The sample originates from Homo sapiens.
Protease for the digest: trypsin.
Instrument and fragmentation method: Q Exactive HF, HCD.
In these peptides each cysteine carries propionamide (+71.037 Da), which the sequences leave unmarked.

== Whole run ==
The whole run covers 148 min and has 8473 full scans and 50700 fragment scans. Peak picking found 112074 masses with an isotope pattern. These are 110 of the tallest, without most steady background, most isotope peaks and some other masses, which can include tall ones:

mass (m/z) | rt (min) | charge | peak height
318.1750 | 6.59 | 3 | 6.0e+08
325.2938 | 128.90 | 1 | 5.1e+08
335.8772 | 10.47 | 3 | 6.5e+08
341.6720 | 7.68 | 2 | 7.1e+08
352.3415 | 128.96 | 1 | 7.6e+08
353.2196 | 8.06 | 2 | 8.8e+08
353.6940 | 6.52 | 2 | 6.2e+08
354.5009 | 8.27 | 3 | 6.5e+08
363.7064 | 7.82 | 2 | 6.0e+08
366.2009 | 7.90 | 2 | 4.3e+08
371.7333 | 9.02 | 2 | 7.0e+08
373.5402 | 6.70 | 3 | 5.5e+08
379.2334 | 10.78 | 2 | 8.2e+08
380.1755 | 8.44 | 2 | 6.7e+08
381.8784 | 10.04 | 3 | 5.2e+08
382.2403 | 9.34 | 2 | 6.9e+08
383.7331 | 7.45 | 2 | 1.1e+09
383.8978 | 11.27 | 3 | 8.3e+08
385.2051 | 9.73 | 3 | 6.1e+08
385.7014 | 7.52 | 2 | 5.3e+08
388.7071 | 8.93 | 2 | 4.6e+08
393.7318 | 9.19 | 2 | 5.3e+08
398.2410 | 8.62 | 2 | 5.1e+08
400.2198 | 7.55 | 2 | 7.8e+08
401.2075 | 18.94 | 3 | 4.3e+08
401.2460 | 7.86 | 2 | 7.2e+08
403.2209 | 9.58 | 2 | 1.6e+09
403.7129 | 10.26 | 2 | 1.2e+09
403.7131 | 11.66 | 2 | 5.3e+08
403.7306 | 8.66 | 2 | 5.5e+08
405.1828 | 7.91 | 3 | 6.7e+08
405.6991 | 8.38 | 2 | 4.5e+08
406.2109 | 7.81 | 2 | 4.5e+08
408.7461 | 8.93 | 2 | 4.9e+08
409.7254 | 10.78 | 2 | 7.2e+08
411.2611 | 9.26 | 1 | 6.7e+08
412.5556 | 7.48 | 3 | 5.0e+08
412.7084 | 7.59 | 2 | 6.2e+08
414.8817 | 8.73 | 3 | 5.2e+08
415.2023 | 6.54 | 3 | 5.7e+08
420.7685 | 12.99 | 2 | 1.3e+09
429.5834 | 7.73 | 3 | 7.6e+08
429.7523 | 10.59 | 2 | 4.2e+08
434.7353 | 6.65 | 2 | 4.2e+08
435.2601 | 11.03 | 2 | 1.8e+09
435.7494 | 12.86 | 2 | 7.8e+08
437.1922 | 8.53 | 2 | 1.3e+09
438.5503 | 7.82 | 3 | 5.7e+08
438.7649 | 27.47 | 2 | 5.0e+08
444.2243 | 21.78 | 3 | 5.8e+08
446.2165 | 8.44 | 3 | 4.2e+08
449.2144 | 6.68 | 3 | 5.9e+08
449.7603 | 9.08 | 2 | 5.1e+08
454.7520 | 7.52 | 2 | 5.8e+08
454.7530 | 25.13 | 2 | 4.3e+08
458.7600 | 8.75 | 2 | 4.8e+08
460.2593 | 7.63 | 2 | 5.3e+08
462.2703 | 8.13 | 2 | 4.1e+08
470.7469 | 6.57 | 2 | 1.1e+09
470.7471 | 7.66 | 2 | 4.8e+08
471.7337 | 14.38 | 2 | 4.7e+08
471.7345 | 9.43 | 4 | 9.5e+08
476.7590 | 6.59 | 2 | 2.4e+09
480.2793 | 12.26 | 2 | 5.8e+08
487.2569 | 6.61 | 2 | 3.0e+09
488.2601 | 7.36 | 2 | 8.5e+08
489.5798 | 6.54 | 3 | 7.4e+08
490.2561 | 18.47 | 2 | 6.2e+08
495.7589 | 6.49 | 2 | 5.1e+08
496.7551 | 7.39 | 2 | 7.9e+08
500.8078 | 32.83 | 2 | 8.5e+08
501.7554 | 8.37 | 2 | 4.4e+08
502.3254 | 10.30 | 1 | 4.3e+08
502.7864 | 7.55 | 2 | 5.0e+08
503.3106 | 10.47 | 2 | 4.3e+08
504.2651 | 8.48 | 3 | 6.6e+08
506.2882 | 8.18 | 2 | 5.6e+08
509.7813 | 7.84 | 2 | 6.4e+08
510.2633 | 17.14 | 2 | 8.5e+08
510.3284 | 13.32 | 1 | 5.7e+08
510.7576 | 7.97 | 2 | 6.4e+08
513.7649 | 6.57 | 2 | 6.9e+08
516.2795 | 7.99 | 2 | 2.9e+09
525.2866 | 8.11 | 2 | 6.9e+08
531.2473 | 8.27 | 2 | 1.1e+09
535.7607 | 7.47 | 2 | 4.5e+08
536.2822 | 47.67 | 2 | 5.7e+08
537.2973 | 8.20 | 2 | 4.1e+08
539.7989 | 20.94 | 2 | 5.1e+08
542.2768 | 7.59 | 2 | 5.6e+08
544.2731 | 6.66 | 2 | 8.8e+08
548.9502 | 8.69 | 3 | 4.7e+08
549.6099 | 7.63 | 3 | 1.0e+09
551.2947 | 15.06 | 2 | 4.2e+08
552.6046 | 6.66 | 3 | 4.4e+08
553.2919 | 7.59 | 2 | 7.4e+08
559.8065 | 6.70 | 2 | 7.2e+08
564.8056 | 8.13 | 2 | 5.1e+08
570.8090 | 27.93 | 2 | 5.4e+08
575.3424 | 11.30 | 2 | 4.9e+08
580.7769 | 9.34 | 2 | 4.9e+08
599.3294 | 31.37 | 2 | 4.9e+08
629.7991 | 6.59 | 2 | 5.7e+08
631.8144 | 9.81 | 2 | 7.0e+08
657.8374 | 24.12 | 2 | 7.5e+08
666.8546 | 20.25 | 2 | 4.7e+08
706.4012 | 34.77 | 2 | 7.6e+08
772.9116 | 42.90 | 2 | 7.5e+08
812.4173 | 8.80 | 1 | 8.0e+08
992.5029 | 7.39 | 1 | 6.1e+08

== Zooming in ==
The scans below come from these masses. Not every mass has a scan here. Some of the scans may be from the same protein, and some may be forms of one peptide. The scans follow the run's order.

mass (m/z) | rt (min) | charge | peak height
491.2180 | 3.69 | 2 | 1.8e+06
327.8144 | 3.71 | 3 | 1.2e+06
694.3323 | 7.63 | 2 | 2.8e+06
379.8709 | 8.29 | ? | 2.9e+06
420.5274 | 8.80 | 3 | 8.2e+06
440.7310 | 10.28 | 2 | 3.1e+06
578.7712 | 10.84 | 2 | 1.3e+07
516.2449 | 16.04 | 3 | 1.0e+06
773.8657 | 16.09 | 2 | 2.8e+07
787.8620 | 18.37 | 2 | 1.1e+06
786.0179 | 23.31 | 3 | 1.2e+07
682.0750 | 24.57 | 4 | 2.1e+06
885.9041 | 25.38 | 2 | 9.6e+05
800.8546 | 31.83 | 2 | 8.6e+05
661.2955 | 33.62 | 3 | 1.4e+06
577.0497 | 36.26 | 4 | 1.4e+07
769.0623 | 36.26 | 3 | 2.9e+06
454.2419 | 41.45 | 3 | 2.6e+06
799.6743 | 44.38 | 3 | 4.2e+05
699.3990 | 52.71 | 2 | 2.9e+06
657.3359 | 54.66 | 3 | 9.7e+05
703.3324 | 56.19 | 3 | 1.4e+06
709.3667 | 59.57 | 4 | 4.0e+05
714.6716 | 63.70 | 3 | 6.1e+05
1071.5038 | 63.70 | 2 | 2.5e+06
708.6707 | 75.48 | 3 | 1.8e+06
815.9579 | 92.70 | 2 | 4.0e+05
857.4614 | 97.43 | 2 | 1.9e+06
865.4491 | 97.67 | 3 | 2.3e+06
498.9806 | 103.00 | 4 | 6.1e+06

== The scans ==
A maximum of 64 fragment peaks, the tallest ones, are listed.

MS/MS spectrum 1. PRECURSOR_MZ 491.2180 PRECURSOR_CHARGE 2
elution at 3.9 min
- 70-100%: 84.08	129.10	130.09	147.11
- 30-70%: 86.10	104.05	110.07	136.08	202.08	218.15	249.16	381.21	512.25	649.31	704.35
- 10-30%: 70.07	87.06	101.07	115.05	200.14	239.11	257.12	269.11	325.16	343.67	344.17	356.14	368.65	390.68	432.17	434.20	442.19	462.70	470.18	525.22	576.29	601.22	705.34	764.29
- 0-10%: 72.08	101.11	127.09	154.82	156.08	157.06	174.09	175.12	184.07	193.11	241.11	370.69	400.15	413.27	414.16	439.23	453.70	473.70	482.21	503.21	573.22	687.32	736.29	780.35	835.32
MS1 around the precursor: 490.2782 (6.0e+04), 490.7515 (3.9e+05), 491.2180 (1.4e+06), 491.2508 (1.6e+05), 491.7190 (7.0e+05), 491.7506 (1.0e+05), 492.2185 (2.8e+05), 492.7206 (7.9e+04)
Peak annotations:
  147.11 y1 +K
  218.15 y2 +A
  381.21 y3 +Y
  512.25 y4 +M
  649.31 y5 +H
  325.16 y5^2
  780.35 y6 +M
  390.68 y6^2
  434.20 y7^2 +S
  462.70 y8^2 +G
  115.05 b2 +GG
  202.08 b3 +S
  470.18 b5 +MH
  601.22 b6 +M
  764.29 b7 +Y
  835.32 b8 +A
  129.10 y1-H2O
  130.09 y1-NH3
  200.14 y2-H2O
  453.70 y8-H2O^2
  184.07 b3-H2O
  87.06 a2
  174.09 a3
  442.19 a5
  573.22 a6
  736.29 a7
  482.21 prec-H2O^2
  241.11 internal-MH-CO
  269.11 internal-MH
  356.14 internal-SMH
  400.15 internal-MHM
  432.17 internal-HMY
  503.21 internal-HMYA
  84.08 immonium K-NH3
  101.11 immonium K
  104.05 immonium M
  110.07 immonium H
  136.08 immonium Y
Call: GGSMHMYAK
Reliability: 0.99
From: Pyruvate dehydrogenase E1 component subunit alpha, somatic form, mitochondrial (PDHA1, P08559)

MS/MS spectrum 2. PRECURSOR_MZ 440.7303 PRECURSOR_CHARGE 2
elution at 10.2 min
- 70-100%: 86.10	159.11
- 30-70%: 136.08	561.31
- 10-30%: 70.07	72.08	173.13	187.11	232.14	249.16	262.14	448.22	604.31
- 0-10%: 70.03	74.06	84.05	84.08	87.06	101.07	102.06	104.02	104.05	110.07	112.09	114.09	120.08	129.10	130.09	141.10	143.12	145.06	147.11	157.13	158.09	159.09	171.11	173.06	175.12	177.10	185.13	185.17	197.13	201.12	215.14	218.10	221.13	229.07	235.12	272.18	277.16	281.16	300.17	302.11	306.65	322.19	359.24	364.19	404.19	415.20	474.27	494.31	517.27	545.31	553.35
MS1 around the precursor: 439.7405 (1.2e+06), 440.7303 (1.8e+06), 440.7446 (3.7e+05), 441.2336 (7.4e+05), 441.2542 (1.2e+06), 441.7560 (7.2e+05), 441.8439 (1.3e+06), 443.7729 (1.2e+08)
Peak annotations:
  175.12 y1 +R
  517.27 y5
  604.31 y6 +S
  277.16 b2 +LY
  364.19 b3 +S
  158.09 y1-NH3
  249.16 a2
  70.07 immonium P
  74.06 immonium T
  86.10 immonium L/I
  112.09 immonium R-NH3
  136.08 immonium Y
Call: LYSGSPTR
Reliability: 0.40
Alternatives: YLSVQDR (0.25); IYDSNLR (0.15); none of these (0.20)
Another sequence also explains some of the peaks.
From: GATOR2 complex protein WDR59 (WDR59, Q6PJI9), if the peptide is right

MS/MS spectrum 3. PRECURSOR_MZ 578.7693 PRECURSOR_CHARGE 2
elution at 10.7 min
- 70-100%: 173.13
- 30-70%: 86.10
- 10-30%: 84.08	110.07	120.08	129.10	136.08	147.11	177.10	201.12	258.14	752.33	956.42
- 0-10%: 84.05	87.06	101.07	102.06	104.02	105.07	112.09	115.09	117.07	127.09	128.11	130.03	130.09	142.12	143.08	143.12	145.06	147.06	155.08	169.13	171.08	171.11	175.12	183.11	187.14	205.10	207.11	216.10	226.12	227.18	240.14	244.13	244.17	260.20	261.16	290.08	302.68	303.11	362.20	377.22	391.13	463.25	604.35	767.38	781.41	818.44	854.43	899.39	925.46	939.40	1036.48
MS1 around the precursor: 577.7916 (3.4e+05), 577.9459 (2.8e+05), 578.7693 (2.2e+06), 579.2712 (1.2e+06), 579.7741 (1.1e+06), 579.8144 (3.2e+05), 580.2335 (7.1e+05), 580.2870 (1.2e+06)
Peak annotations:
  147.11 y1 +K
  261.16 y2 +N
  362.20 y3 +T
  463.25 y4 +T
  752.33 y6 +CD
  899.39 y7 +F
  956.42 y8 +G
  201.12 b2 +SL
  258.14 b3 +G
  129.10 y1-H2O
  130.09 y1-NH3
  244.13 y2-NH3
  183.11 b2-H2O
  240.14 b3-H2O
  173.13 a2
  143.12 internal-LG-CO
  171.11 internal-LG
  177.10 internal-GF-CO
  205.10 internal-GF
  216.10 internal-TN
  290.08 internal-CD
  391.13 internal-CDT
  84.08 immonium K-NH3
  86.10 immonium L/I
  87.06 immonium N
  120.08 immonium F
Call: SLGFCDTTNK
Reliability: 0.99
From: Complement C1q subcomponent subunit A (C1QA, P02745)

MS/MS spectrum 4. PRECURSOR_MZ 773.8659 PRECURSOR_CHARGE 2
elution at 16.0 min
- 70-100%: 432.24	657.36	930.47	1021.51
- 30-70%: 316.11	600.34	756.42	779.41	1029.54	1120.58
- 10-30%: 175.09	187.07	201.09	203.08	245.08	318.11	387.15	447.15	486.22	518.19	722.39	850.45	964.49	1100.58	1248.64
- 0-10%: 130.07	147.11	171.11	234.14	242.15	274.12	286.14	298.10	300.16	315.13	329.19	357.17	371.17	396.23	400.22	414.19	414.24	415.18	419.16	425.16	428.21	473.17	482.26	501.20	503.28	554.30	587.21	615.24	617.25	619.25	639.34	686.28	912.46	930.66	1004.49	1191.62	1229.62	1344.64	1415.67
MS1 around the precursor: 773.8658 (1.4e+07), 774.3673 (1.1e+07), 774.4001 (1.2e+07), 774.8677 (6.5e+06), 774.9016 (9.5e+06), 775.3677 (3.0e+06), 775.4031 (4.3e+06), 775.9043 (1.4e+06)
Peak annotations:
  147.11 y1 +K
  234.14 y2 +S
  432.24 y4 +PT
  503.28 y5 +A
  600.34 y6 +P
  657.36 y7 +G
  756.42 y8 +V
  930.47 y9 +C
  1029.54 y10 +V
  1100.58 y11 +A
  1229.62 y12 +E
  1344.64 y13 +D
  1415.67 y14 +A
  203.08 b2 +MA
  318.11 b3 +D
  447.15 b4 +E
  518.19 b5 +A
  617.25 b6 +V
  414.24 y4-H2O
  639.34 y7-H2O
  912.46 y9-H2O
  175.09 a2
  419.16 a4
  171.11 internal-AV
  201.09 internal-EA
  245.08 internal-DE
  274.12 internal-VC
  286.14 internal-PTS
  298.10 internal-ADE-H2O
  316.11 internal-ADE
  387.15 internal-ADEA
  415.18 internal-DEAV
Call: MADEAVCVGPAPTSK
Reliability: 0.99
From: Propionyl-CoA carboxylase alpha chain, mitochondrial (PCCA, P05165)
Probably mixed in: GEIGAVGNAGPAGPAGPR, 2+, precursor 774.40. Ions: b2 187.07, b3 300.16, y3 329.19, b4 357.17, b5 428.21, y6 554.30, y8 722.39, y9 779.41, y10 850.45, y11 964.49, y12 1021.51, y13 1120.58, y14 1191.62, y15 1248.64

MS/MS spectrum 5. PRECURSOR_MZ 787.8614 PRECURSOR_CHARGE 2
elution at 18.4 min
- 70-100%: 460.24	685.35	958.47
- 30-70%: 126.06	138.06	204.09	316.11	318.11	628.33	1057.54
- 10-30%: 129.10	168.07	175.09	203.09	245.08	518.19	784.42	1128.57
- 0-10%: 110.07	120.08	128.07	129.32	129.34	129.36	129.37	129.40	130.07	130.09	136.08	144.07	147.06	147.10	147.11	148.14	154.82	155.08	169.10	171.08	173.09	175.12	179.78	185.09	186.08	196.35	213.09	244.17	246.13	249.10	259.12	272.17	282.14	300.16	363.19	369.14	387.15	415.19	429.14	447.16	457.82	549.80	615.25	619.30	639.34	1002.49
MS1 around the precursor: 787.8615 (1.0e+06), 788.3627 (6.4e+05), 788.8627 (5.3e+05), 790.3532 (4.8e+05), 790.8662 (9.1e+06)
Relative to scan 4, this peptide measures about 27.99 Da heavier. Shared peaks include scan 4's b2, b3, b4, b5 and y1. Moved by the same mass: scan 4's y4 to 460.24, y6 to 628.33, y7 to 685.35, y8 to 784.42, y9 to 958.47.
Peak annotations:
  147.11 y1 +K
  363.19 y3 +TS(fo)
  460.24 y4 +P
  628.33 y6 +PA
  685.35 y7 +G
  784.42 y8 +V
  958.47 y9 +C
  1057.54 y10 +V
  1128.57 y11 +A
  203.09 b2 +MA
  318.11 b3 +D
  447.16 b4 +E
  518.19 b5 +A
  129.10 y1-H2O
  130.09 y1-NH3
  175.09 a2
  155.08 internal-GP
  169.10 internal-PA
  245.08 internal-DE
  300.16 internal-EAV
  316.11 internal-ADE
  387.15 internal-ADEA
  415.19 internal-DEAV
Call: MADEAVCVGPAPTS(fo)K
Reliability: 0.60
Alternatives: MADEAVCVGPAPT(fo)SK (0.25)
These differ only in where the modification sits.
From: Propionyl-CoA carboxylase alpha chain, mitochondrial (PCCA, P05165)

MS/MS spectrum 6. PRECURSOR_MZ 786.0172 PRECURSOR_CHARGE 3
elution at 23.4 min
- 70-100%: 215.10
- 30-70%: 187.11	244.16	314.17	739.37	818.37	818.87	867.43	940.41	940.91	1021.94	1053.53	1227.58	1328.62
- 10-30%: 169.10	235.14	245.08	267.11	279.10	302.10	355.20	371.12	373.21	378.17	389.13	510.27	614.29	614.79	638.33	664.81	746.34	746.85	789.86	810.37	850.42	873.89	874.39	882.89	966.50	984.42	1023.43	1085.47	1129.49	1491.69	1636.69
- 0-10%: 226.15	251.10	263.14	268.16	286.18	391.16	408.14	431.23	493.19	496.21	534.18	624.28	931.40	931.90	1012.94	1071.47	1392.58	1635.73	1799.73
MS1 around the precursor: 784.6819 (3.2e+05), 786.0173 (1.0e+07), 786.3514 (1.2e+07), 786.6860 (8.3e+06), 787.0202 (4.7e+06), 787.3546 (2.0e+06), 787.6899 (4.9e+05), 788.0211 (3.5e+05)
Peak annotations:
  244.16 y2 +PK
  373.21 y3 +E
  187.11 y3^2
  510.27 y4 +H
  638.33 y5 +Q
  739.37 y6 +T
  867.43 y7 +Q
  966.50 y8 +V
  1053.53 y9 +S
  1227.58 y10 +C
  614.29 y10^2
  1328.62 y11 +T
  664.81 y11^2
  1491.69 y12 +Y
  746.34 y12^2
  789.86 y13^2 +S
  1635.73 y14 +G
  818.37 y14^2
  882.89 y15^2 +E
  940.41 y16^2 +D
  1021.94 y17^2 +Y
  1071.47 y18^2 +V
  215.10 b2 +VD
  314.17 b3 +V
  226.15 y2-H2O
  355.20 y3-H2O
  873.89 y15-H2O^2
  931.40 y16-H2O^2
  931.90 y16-NH3^2
  1012.94 y17-H2O^2
  286.18 a3
  235.14 internal-VY-CO
  245.08 internal-DE
  251.10 internal-SY
  263.14 internal-VY
  267.11 internal-HE
  279.10 internal-YD
  302.10 internal-DEG
  378.17 internal-DVY
  389.13 internal-DEGS
  408.14 internal-YDE
  493.19 internal-DVYD
  496.21 internal-TQHE
  746.85 y12^2 iso1
  818.87 y14^2 iso1
  874.39 y15-H2O^2 iso1
  940.91 y16^2 iso1
Call: VDVYDEGSYTCSVQTQHEPK
Reliability: 0.99
From: Limbic system-associated membrane protein (LSAMP, Q13449)

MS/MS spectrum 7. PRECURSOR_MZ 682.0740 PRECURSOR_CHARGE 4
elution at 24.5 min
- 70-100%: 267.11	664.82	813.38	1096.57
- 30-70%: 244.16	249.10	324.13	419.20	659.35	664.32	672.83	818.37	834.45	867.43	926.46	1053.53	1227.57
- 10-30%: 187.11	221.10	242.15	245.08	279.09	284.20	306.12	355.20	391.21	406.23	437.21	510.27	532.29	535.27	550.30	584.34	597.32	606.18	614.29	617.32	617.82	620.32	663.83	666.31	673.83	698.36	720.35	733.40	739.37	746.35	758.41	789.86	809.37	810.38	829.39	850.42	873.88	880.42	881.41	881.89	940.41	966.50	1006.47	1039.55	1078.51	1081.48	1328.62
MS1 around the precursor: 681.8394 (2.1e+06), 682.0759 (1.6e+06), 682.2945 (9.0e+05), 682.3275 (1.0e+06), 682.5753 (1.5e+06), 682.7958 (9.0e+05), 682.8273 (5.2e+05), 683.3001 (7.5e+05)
Compared with scan 6, the neutral mass is about 369.24 Da heavier. Recurring here: scan 6's y10, y10^2, y11, y11^2, y12^2, y13^2, y14^2 and y16^2. Moved by the same mass: scan 6's b2 to 584.34 (b5 here).
Peak annotations:
  244.16 y2 +PK
  187.11 y3^2 +E
  510.27 y4 +H
  739.37 y6 +TQ
  867.43 y7 +Q
  966.50 y8 +V
  1053.53 y9 +S
  1227.57 y10 +C
  614.29 y10^2
  1328.62 y11 +T
  664.82 y11^2
  746.35 y12^2 +Y
  789.86 y13^2 +S
  818.37 y14^2 +G
  940.41 y16^2 +DE
  242.15 b2 +IQ
  584.34 b5 +KVD
  355.20 y3-H2O
  620.32 y5-H2O
  850.42 y7-NH3
  809.37 y14-H2O^2
  873.88 y15-H2O^2
Call: IQKVDVYDEGSYTCSVQTQHEPK
Reliability: 0.99
From: Limbic system-associated membrane protein (LSAMP, Q13449)

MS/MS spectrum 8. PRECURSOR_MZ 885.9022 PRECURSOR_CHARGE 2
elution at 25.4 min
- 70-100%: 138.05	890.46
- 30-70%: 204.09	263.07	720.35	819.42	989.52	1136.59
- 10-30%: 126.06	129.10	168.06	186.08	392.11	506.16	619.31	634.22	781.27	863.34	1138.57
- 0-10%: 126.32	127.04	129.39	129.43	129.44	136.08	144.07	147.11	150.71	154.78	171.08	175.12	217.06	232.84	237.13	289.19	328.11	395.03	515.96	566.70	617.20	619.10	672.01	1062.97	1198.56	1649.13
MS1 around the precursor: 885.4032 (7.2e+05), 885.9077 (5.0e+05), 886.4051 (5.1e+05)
Peak annotations:
  147.11 y1 +K
  289.19 y3 +AA
  619.31 y6 +S(fo)TN
  720.35 y7 +T
  819.42 y8 +V
  890.46 y9 +A
  989.52 y10 +V
  1136.59 y11 +F
  263.07 b2 +M(ox)D
  392.11 b3 +E
  506.16 b4 +N
  129.10 y1-H2O
  328.11 b3-CH4SO
Call: M(ox)DENEFVAVTS(fo)TNAAK
Reliability: 0.60
Alternatives: M(ox)DENEFVAVTST(fo)NAAK (0.25)
These differ only in where the modification sits.
From: Dihydropyrimidinase-related protein 4 (DPYSL4, O14531)

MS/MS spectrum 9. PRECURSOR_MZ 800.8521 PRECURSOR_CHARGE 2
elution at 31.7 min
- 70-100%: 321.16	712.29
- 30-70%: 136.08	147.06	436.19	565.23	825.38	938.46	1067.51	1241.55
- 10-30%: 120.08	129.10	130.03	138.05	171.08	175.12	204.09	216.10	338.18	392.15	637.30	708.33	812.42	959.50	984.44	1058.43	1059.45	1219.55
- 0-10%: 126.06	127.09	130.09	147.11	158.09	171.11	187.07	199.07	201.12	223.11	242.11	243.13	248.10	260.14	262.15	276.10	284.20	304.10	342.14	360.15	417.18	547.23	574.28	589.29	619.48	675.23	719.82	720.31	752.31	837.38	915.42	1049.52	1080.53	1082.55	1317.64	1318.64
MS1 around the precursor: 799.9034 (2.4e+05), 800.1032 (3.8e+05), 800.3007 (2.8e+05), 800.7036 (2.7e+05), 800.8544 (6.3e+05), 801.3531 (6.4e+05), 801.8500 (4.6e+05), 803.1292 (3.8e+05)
Peak annotations:
  147.11 y1 +K
  321.16 y2 +C
  436.19 y3 +D
  565.23 y4 +E
  712.29 y5 +F
  825.38 y6 +I
  938.46 y7 +L
  1067.51 y8 +E
  1241.55 y9 +C
  360.15 b4
  129.10 y1-H2O
  130.09 y1-NH3
  719.82 y11-H2O^2
  720.31 y11-NH3^2
  342.14 b4-H2O
  216.10 internal-NT
  243.13 internal-EL
  248.10 internal-TC-CO
  276.10 internal-TC
  304.10 internal-CE
  392.15 internal-FED
  417.18 internal-CEL
  120.08 immonium F
Call: GSNTCELIFEDCK
Reliability: 0.99
From: Isovaleryl-CoA dehydrogenase, mitochondrial (IVD, P26440)

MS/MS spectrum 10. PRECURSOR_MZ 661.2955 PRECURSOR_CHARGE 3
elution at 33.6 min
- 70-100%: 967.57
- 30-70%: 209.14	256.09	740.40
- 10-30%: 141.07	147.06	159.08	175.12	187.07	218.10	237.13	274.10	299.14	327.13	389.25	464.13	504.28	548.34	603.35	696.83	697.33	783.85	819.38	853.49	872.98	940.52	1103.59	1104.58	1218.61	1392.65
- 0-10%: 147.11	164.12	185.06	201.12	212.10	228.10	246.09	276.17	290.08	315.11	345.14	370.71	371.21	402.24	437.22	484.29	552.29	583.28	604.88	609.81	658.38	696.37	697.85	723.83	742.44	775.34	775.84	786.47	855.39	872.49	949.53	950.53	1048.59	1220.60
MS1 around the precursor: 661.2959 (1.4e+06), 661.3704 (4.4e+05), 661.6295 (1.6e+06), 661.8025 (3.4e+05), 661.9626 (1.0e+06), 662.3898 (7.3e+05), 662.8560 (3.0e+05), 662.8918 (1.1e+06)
Peak annotations:
  175.12 y1 +R
  276.17 y2 +T
  389.25 y3 +I
  504.28 y4 +D
  603.35 y5 +V
  740.40 y6 +H
  370.71 y6^2
  853.49 y7 +L
  940.52 y8 +S
  1103.59 y9 +Y
  552.29 y9^2
  1218.61 y10 +D
  609.81 y10^2
  1392.65 y11 +C
  696.83 y11^2
  783.85 y12^2 +C
  819.38 y13^2 +A
  187.07 b2 +AD
  274.10 b3 +S
  345.14 b4 +A
  775.34 y12-NH3^2
  256.09 b3-H2O
  327.13 b4-H2O
  159.08 a2
  201.12 internal-SL
  209.14 internal-HV-CO
  218.10 internal-AC-CO
  237.13 internal-HV
  246.09 internal-AC
  290.08 internal-CD
  464.13 internal-CCD
  697.33 y11^2 iso1
  775.84 y12-NH3^2 iso1
Call: ADSAACCDYSLHVDITR
Reliability: 0.99
From: Dihydropyrimidinase-related protein 4 (DPYSL4, O14531)

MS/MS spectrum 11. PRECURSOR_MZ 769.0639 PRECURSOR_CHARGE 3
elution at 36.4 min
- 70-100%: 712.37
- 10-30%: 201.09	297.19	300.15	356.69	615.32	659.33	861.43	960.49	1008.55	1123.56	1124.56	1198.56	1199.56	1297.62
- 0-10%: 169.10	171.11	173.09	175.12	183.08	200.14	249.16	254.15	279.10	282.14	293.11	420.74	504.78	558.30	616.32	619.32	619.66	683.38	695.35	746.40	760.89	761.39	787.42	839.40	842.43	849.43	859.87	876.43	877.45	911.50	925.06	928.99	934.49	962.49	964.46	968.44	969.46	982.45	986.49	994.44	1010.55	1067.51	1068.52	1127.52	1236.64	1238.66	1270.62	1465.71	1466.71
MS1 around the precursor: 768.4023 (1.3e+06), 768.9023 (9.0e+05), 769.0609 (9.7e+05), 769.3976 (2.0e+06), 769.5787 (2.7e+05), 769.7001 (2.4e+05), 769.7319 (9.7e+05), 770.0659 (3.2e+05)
Peak annotations:
  175.12 y1 +R
  558.30 y6
  615.32 y7 +G
  712.37 y8 +P
  356.69 y8^2
  420.74 y9^2 +K
  911.50 y10 +A
  1008.55 y11 +P
  504.78 y11^2
  1238.66 y13 +MV
  928.99 y19^2
  986.49 y20^2 +D
  171.11 b2 +GL
  839.40 b8
  968.44 b9 +E
  1067.51 b10 +V
  1198.56 b11 +M
  1297.62 b12 +V
  1465.71 b14 +PA
  695.35 y8-NH3
  169.10 internal-PA
  200.14 internal-AK
  254.15 internal-GPV
  279.10 internal-YD
  297.19 internal-PAK
  1068.52 b10 iso1
  1199.56 b11 iso1
  1466.71 b14 iso1
Call: GLYDGPVHEVMVPAKPGSGAPAR
Reliability: 0.99
From: Dihydropyrimidinase-related protein 4 (DPYSL4, O14531)
Probably mixed in: EAVLYVDSQEAALK, 2+, precursor 768.40. Ions: b2 201.09, b3 300.15, y7 746.40, y8 861.43, y9 960.49, y10 1123.56, y11 1236.64

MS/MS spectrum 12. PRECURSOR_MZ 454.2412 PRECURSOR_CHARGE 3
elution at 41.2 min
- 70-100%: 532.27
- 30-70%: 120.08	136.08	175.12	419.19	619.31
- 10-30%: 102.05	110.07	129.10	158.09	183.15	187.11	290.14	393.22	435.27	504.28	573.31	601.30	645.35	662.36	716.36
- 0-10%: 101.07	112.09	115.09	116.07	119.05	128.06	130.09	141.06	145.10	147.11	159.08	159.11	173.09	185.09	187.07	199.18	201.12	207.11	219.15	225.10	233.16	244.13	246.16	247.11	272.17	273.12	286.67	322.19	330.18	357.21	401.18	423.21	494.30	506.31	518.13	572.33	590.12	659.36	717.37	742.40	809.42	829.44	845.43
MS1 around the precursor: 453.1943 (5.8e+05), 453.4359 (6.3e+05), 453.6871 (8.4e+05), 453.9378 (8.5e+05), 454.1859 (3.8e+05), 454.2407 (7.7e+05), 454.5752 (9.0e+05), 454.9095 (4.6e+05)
Peak annotations:
  175.12 y1 +R
  532.27 y4 +EDI
  645.35 y5 +L
  742.40 y6 +P
  619.31 b5
  716.36 b6 +P
  829.44 b7 +L
  158.09 y1-NH3
  601.30 b5-H2O
  233.16 a2
  101.07 immonium Q
  102.05 immonium E
  112.09 immonium R-NH3
  120.08 immonium F
Call: IFETQPLEDIR
Reliability: 0.35
Alternatives: IFETQPLEIDR (0.05); none of these (0.60)
Two adjacent residues could be the other way round.
From: Xin actin-binding repeat-containing protein 2 (XIRP2, A4UGR9), if the peptide is right

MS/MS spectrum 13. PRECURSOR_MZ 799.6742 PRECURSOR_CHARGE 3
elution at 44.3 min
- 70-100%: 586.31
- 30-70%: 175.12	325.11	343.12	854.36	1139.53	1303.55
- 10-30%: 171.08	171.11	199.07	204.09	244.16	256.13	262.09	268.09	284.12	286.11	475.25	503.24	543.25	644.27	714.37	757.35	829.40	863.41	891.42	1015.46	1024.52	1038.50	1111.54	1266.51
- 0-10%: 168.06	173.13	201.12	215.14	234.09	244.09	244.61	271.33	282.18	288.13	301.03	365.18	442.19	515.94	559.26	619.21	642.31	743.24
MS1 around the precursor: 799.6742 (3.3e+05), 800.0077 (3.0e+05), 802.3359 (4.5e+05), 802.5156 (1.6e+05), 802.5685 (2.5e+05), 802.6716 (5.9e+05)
Peak annotations:
  175.12 y1 +R
  586.31 y4 +PQW
  714.37 y5 +Q
  829.40 y6 +D
  1015.46 y8 +DA
  1303.55 y10 +NC
  262.09 b2 +SC
  644.27 b6
  757.35 b7 +L
  234.09 a2
  282.18 internal-PAL
  284.12 internal-DPA
Call: SCVDPALYCNCDADQPQWR
Reliability: 0.99
From: Contactin-associated protein 1 (CNTNAP1, P78357)

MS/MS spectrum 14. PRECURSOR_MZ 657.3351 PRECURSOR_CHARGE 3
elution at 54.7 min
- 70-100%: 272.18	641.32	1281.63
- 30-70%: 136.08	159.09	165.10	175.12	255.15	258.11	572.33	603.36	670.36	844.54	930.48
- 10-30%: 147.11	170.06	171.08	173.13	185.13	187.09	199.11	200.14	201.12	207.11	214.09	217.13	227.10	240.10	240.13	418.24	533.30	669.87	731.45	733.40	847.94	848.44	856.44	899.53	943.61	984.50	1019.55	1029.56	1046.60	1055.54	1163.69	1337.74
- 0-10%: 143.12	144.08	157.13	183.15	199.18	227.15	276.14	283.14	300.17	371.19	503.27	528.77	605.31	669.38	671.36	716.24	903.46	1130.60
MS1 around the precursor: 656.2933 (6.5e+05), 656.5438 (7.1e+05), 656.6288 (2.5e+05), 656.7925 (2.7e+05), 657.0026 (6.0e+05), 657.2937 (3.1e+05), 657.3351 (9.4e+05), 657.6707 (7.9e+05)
Peak annotations:
  175.12 y1 +R
  603.36 y5
  731.45 y6 +K
  844.54 y7 +L
  943.61 y8 +V
  1163.69 y10 +GY
  1337.74 y11 +C
  669.38 y11^2
  733.40 y13^2 +GA
  847.94 y15^2 +DN
  276.14 b2 +FQ
  418.24 y3-NH3
  903.46 y16-NH3^2
  136.08 immonium Y
  848.44 y15^2 iso1
Call: FQDNGACGYVLKPAFLR
Reliability: 0.99
From: 1-phosphatidylinositol 4,5-bisphosphate phosphodiesterase delta-1 (PLCD1, P51178)

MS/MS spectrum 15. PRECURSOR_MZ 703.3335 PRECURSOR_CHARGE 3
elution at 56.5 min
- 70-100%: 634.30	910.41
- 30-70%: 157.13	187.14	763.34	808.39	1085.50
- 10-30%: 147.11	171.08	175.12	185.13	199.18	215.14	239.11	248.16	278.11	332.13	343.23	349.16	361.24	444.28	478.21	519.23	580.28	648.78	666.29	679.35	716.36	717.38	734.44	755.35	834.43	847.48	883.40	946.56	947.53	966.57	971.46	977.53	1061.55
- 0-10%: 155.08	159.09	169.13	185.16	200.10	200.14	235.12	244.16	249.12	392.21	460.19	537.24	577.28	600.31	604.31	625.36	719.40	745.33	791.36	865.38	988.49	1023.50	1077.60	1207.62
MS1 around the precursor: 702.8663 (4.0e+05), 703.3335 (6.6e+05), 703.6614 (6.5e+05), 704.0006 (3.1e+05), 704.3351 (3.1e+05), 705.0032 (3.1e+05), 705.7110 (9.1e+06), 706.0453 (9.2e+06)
Peak annotations:
  175.12 y1 +R
  349.16 y2 +C
  478.21 y3 +E
  577.28 y4 +V
  634.30 y5 +G
  763.34 y6 +E
  910.41 y7 +F
  1023.50 y8 +I
  239.11 b2 +TH
  580.28 b5 +NLN
  679.35 b6 +V
  808.39 b7 +E
  971.46 b8 +Y
  1085.50 b9 +N
  332.13 y2-NH3
  745.33 y6-H2O
  791.36 b7-NH3
  278.11 internal-YN
  460.19 internal-GVEC
Call: THNLNVEYNIFEGVECR
Reliability: 0.99
From: Dihydropyrimidinase-related protein 4 (DPYSL4, O14531)

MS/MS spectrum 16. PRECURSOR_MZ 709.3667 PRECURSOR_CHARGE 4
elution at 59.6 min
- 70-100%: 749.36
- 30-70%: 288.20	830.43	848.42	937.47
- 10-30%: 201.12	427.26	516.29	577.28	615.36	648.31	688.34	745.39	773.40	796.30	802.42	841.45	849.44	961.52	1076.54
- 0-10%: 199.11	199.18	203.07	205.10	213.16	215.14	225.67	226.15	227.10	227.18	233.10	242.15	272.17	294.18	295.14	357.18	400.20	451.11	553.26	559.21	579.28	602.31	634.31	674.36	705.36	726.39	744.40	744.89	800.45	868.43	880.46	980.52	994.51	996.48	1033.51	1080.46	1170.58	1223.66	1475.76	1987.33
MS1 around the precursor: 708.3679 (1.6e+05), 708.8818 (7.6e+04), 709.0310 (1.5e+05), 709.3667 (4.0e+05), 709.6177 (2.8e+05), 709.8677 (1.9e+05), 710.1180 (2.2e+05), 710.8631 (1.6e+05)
Peak annotations:
  288.20 y2 +IR
  577.28 y4 +CD
  648.31 y5 +A
  749.36 y6 +T
  848.42 y7 +V
  961.52 y8 +L
  1076.54 y9 +D
  400.20 b3 +CPK
  688.34 b13^2
  744.89 b14^2 +I
  773.40 b15^2 +G
  830.43 b17^2 +GG
  937.47 b19^2 +VD
  201.12 internal-VT
  213.16 internal-VI
  226.15 internal-PK
  242.15 internal-AAV
Call: CPKPVIAAVHGGCIGGGVDLVTACDIR
Reliability: 0.90
From: Delta(3,5)-Delta(2,4)-dienoyl-CoA isomerase, mitochondrial (ECH1, Q13011)
Probably mixed in: KANIPIMDTGENPEVPFPR, 3+, precursor 709.03. Ions: y2 272.17, b4 427.26, y4 516.29, y5 615.36, y6 744.40, y7 841.45, b11 1170.58

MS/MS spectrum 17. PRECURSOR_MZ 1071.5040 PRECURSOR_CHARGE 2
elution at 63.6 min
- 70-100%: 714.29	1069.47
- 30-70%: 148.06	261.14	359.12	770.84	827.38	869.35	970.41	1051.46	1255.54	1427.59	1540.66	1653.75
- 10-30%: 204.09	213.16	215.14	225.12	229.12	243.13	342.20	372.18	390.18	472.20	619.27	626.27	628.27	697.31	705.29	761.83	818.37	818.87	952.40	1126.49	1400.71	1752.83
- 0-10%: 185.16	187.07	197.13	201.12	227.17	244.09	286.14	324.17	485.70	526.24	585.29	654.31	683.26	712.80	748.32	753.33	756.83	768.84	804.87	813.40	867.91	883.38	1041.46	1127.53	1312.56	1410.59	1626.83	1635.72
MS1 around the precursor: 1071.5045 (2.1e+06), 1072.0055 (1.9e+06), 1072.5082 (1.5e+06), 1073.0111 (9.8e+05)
Peak annotations:
  148.06 y1 +E
  261.14 y2 +L
  390.18 y3 +E
  324.17 b3 +SVH
  626.27 b5 +CQ
  697.31 b6 +A
  869.35 b8 +GD
  970.41 b9 +T
  1069.47 b10 +V
  1126.49 b11 +G
  1255.54 b12 +E
  628.27 b12^2
  1312.56 b13 +G
  1427.59 b14 +D
  714.29 b14^2
  1540.66 b15 +L
  770.84 b15^2
  1653.75 b16 +L
  827.38 b16^2
  1752.83 b17 +V
  243.13 y2-H2O
  372.18 y3-H2O
  952.40 b9-H2O
  1051.46 b10-H2O
  619.27 b12-H2O^2
  705.29 b14-H2O^2
  761.83 b15-H2O^2
  818.37 b16-H2O^2
  867.91 b17-H2O^2
  185.16 internal-LV-CO
  187.07 internal-GE
  201.12 internal-TV
  213.16 internal-LV
  227.17 internal-LL
  229.12 internal-DL
  244.09 internal-AGD
  286.14 internal-VGE
  342.20 internal-DLL
  359.12 internal-GEGD
  818.87 b16-H2O^2 iso1
Call: SVHCQAGDTVGEGDLLVELE
Reliability: 0.99
From: Propionyl-CoA carboxylase alpha chain, mitochondrial (PCCA, P05165)

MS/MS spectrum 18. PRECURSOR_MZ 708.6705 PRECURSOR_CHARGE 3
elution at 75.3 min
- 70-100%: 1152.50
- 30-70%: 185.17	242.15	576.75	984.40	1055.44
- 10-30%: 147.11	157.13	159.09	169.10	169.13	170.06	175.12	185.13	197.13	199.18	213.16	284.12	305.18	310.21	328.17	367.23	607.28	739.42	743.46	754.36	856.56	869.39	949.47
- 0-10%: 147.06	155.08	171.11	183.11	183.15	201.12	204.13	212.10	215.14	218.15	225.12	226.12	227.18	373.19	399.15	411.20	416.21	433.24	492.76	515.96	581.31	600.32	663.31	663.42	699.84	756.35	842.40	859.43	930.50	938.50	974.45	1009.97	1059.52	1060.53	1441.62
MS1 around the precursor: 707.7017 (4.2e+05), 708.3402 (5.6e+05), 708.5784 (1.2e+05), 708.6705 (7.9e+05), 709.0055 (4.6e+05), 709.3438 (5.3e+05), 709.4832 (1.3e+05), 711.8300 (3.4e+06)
Peak annotations:
  147.11 y1 +K
  305.18 y3 +GT
  433.24 y4 +Q
  607.28 y5 +C
  754.36 y6 +F
  869.39 y7 +D
  984.40 y8 +D
  1055.44 y9 +A
  1152.50 y10 +P
  576.75 y10^2
  1441.62 y13 +GMT
  242.15 b2 +LQ
  373.19 b3 +M
  739.42 b7
  416.21 y4-NH3
  225.12 b2-NH3
  169.10 internal-PA
  169.13 internal-PV-CO
  171.11 internal-LG
  185.17 internal-VL-CO
  197.13 internal-PV
  213.16 internal-VL
  284.12 internal-PAD
  310.21 internal-PVL
  328.17 internal-MPV
  367.23 internal-PVLG
  399.15 internal-PADD
Call: LQMPVLGMTPADDFCQGTK isolated at M+1
Reliability: 0.99
From: Dihydropyrimidinase-related protein 4 (DPYSL4, O14531)

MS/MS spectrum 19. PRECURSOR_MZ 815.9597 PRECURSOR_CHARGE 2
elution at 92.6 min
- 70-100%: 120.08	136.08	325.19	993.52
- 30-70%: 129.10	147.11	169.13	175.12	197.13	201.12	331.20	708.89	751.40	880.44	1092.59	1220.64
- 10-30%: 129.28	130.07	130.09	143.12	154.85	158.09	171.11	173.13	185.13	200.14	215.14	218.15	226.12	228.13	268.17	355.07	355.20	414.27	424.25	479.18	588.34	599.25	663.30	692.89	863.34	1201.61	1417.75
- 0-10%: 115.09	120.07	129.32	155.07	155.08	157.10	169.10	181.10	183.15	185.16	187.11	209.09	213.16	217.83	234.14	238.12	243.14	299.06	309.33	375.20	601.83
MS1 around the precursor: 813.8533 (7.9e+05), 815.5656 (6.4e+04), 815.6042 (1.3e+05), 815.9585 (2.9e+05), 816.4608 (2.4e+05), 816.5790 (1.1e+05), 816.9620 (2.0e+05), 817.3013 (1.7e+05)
Peak annotations:
  147.11 y1 +K
  218.15 y2 +A
  588.34 y6
  751.40 y7 +Y
  880.44 y8 +E
  993.52 y9 +L
  1092.59 y10 +V
  1220.64 y11 +Q
  708.89 y13^2 +PV
  215.14 b2 +LT
  129.10 y1-H2O
  130.09 y1-NH3
  200.14 y2-H2O
  201.12 y2-NH3
  601.83 y11-H2O^2
  197.13 b2-H2O
  185.13 internal-AI
  185.16 internal-VL-CO
  213.16 internal-VL
  228.13 internal-VQ
  243.14 internal-LE
  325.19 internal-PVQ
  424.25 internal-PVQV
  136.08 immonium Y
Call: LTPVQVLEYGEAIAK
Reliability: 0.99
From: Sorbin and SH3 domain-containing protein 1 (SORBS1, Q9BX66)

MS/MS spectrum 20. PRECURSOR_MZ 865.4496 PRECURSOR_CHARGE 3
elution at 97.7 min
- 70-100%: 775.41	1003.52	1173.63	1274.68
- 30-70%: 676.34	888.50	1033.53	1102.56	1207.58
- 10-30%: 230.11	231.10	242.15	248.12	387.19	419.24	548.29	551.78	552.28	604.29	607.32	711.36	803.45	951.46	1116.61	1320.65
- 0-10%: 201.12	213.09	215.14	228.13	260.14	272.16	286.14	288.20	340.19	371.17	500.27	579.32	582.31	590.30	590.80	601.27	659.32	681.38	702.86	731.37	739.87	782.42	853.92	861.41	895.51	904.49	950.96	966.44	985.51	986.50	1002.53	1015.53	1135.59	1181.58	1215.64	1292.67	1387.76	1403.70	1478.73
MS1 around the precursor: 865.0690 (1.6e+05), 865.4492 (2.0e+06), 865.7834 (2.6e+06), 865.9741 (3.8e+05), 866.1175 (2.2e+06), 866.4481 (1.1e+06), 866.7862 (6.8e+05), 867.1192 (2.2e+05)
Peak annotations:
  288.20 y2 +IR
  419.24 y3 +M
  548.29 y4 +E
  676.34 y5 +Q
  775.41 y6 +V
  888.50 y7 +L
  1003.52 y8 +D
  1116.61 y9 +L
  1173.63 y10 +G
  1274.68 y11 +T
  1387.76 y12 +I
  242.15 b2 +LQ
  607.32 b5 +VEH
  803.45 b7 +PV
  904.49 b8 +T
  1033.53 b9 +E
  1207.58 b10 +C
  604.29 b10^2
  1320.65 b11 +I
  711.36 b12^2 +T
  1478.73 b13 +G
  739.87 b13^2
  853.92 b15^2 +LD
  659.32 y5-NH3
  985.51 y8-H2O
  986.50 y8-NH3
  590.30 b5-NH3
  1015.53 b9-H2O
  1403.70 b12-H2O
  579.32 a5
  1292.67 a11
  201.12 internal-VT
  213.09 internal-TE-H2O
  215.14 internal-IT
  228.13 internal-QV
  231.10 internal-TE
  272.16 internal-ITG
  286.14 internal-GLD
  387.19 internal-TGLD
Call: LQVEHPVTECITGLDLVQEMIR
Reliability: 0.99
From: Propionyl-CoA carboxylase alpha chain, mitochondrial (PCCA, P05165)

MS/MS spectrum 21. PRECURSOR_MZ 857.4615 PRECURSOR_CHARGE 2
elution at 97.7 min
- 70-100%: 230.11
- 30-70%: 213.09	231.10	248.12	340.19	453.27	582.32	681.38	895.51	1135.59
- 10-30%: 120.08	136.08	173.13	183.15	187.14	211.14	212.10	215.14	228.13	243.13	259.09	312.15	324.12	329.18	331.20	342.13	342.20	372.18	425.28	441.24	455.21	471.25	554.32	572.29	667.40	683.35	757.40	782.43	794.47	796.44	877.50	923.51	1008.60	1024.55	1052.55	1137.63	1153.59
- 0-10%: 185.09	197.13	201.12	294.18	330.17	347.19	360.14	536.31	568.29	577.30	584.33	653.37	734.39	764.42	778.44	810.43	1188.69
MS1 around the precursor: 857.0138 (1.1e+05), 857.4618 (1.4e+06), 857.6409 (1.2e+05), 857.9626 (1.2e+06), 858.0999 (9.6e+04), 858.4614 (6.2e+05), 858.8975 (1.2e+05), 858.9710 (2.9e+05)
Peak annotations:
  471.25 b4
  584.33 b5 +I
  681.38 b6 +P
  782.43 b7 +T
  895.51 b8 +L
  1024.55 b9 +E
  734.39 y12-H2O^2
  764.42 b7-H2O
  877.50 b8-H2O
  201.12 a2
  330.17 a3
Call: EVELIPTLEWLSER
Reliability: 0.35
Alternatives: none of these (0.65)
From: Isoform 2 of Dynein axonemal heavy chain 14 (DNAH14, Q0VDD8-2) (or a close relative), if the peptide is right

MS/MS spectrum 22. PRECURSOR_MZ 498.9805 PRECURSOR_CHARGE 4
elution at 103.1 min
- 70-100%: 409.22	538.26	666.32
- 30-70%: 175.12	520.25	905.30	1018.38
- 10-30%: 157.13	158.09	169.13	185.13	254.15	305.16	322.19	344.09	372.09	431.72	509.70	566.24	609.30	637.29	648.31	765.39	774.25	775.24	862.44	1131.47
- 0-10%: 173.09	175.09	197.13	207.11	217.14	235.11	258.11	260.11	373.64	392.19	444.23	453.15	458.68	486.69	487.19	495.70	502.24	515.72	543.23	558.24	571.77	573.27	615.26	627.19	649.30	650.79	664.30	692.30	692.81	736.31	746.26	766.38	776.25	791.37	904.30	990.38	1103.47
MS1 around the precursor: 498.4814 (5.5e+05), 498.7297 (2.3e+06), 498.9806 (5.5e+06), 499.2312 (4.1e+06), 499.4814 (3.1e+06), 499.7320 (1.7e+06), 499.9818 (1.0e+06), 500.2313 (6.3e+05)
Peak annotations: none made
Call: unidentified

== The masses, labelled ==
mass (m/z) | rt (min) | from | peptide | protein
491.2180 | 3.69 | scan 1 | GGSMHMYAK | PDHA1
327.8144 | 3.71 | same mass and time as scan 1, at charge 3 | GGSMHMYAK | PDHA1
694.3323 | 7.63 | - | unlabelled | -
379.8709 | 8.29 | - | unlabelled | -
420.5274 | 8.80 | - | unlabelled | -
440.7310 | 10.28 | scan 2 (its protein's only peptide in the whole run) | LYSGSPTR (only a guess) | WDR59, if the peptide is right (rests on one peptide)
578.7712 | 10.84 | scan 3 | SLGFCDTTNK | C1QA
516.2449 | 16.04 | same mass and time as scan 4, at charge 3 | MADEAVCVGPAPTSK | PCCA
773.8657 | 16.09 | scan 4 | MADEAVCVGPAPTSK | PCCA
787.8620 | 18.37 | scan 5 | MADEAVCVGPAPTS(fo)K (site uncertain) | PCCA
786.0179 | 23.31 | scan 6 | VDVYDEGSYTCSVQTQHEPK | LSAMP
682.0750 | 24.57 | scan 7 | IQKVDVYDEGSYTCSVQTQHEPK | LSAMP
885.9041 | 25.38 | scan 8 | M(ox)DENEFVAVTS(fo)TNAAK (site uncertain) | DPYSL4
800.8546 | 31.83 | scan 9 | GSNTCELIFEDCK | IVD
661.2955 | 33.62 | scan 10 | ADSAACCDYSLHVDITR | DPYSL4
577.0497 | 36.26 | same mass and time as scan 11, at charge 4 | GLYDGPVHEVMVPAKPGSGAPAR | DPYSL4
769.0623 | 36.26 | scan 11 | GLYDGPVHEVMVPAKPGSGAPAR | DPYSL4
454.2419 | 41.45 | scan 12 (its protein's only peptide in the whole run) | IFETQPLEDIR (only a guess) | XIRP2, if the peptide is right (rests on one peptide)
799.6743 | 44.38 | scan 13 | SCVDPALYCNCDADQPQWR | CNTNAP1
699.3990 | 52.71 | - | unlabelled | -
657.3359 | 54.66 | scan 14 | FQDNGACGYVLKPAFLR | PLCD1
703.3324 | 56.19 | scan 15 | THNLNVEYNIFEGVECR | DPYSL4
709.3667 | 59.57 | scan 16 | CPKPVIAAVHGGCIGGGVDLVTACDIR | ECH1
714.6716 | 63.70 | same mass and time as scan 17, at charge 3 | SVHCQAGDTVGEGDLLVELE | PCCA
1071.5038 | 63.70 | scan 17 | SVHCQAGDTVGEGDLLVELE | PCCA
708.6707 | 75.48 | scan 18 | LQMPVLGMTPADDFCQGTK isolated at M+1 | DPYSL4
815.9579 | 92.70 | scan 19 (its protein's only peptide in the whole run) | LTPVQVLEYGEAIAK | SORBS1 (rests on one peptide)
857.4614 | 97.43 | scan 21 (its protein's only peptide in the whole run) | EVELIPTLEWLSER (only a guess) | DNAH14 (or a close relative), if the peptide is right (rests on one peptide)
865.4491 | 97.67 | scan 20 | LQVEHPVTECITGLDLVQEMIR | PCCA
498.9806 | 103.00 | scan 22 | unlabelled | -

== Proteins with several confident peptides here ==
- Scans 4, 5, 17 and 20: 3 peptides of Propionyl-CoA carboxylase alpha chain, mitochondrial (PCCA, P05165). These scans cover residues 105-119, 354-375 and 709-728 of its 728 residues.
- Scans 6 and 7: 2 peptides of Limbic system-associated membrane protein (LSAMP, Q13449). These scans cover residues 98-120 of its 338 residues.
- Scans 8, 10, 11, 15 and 18: 5 peptides of Dihydropyrimidinase-related protein 4 (DPYSL4, O14531). These scans cover residues 76-94, 127-143, 375-390, 424-440 and 497-519 of its 572 residues.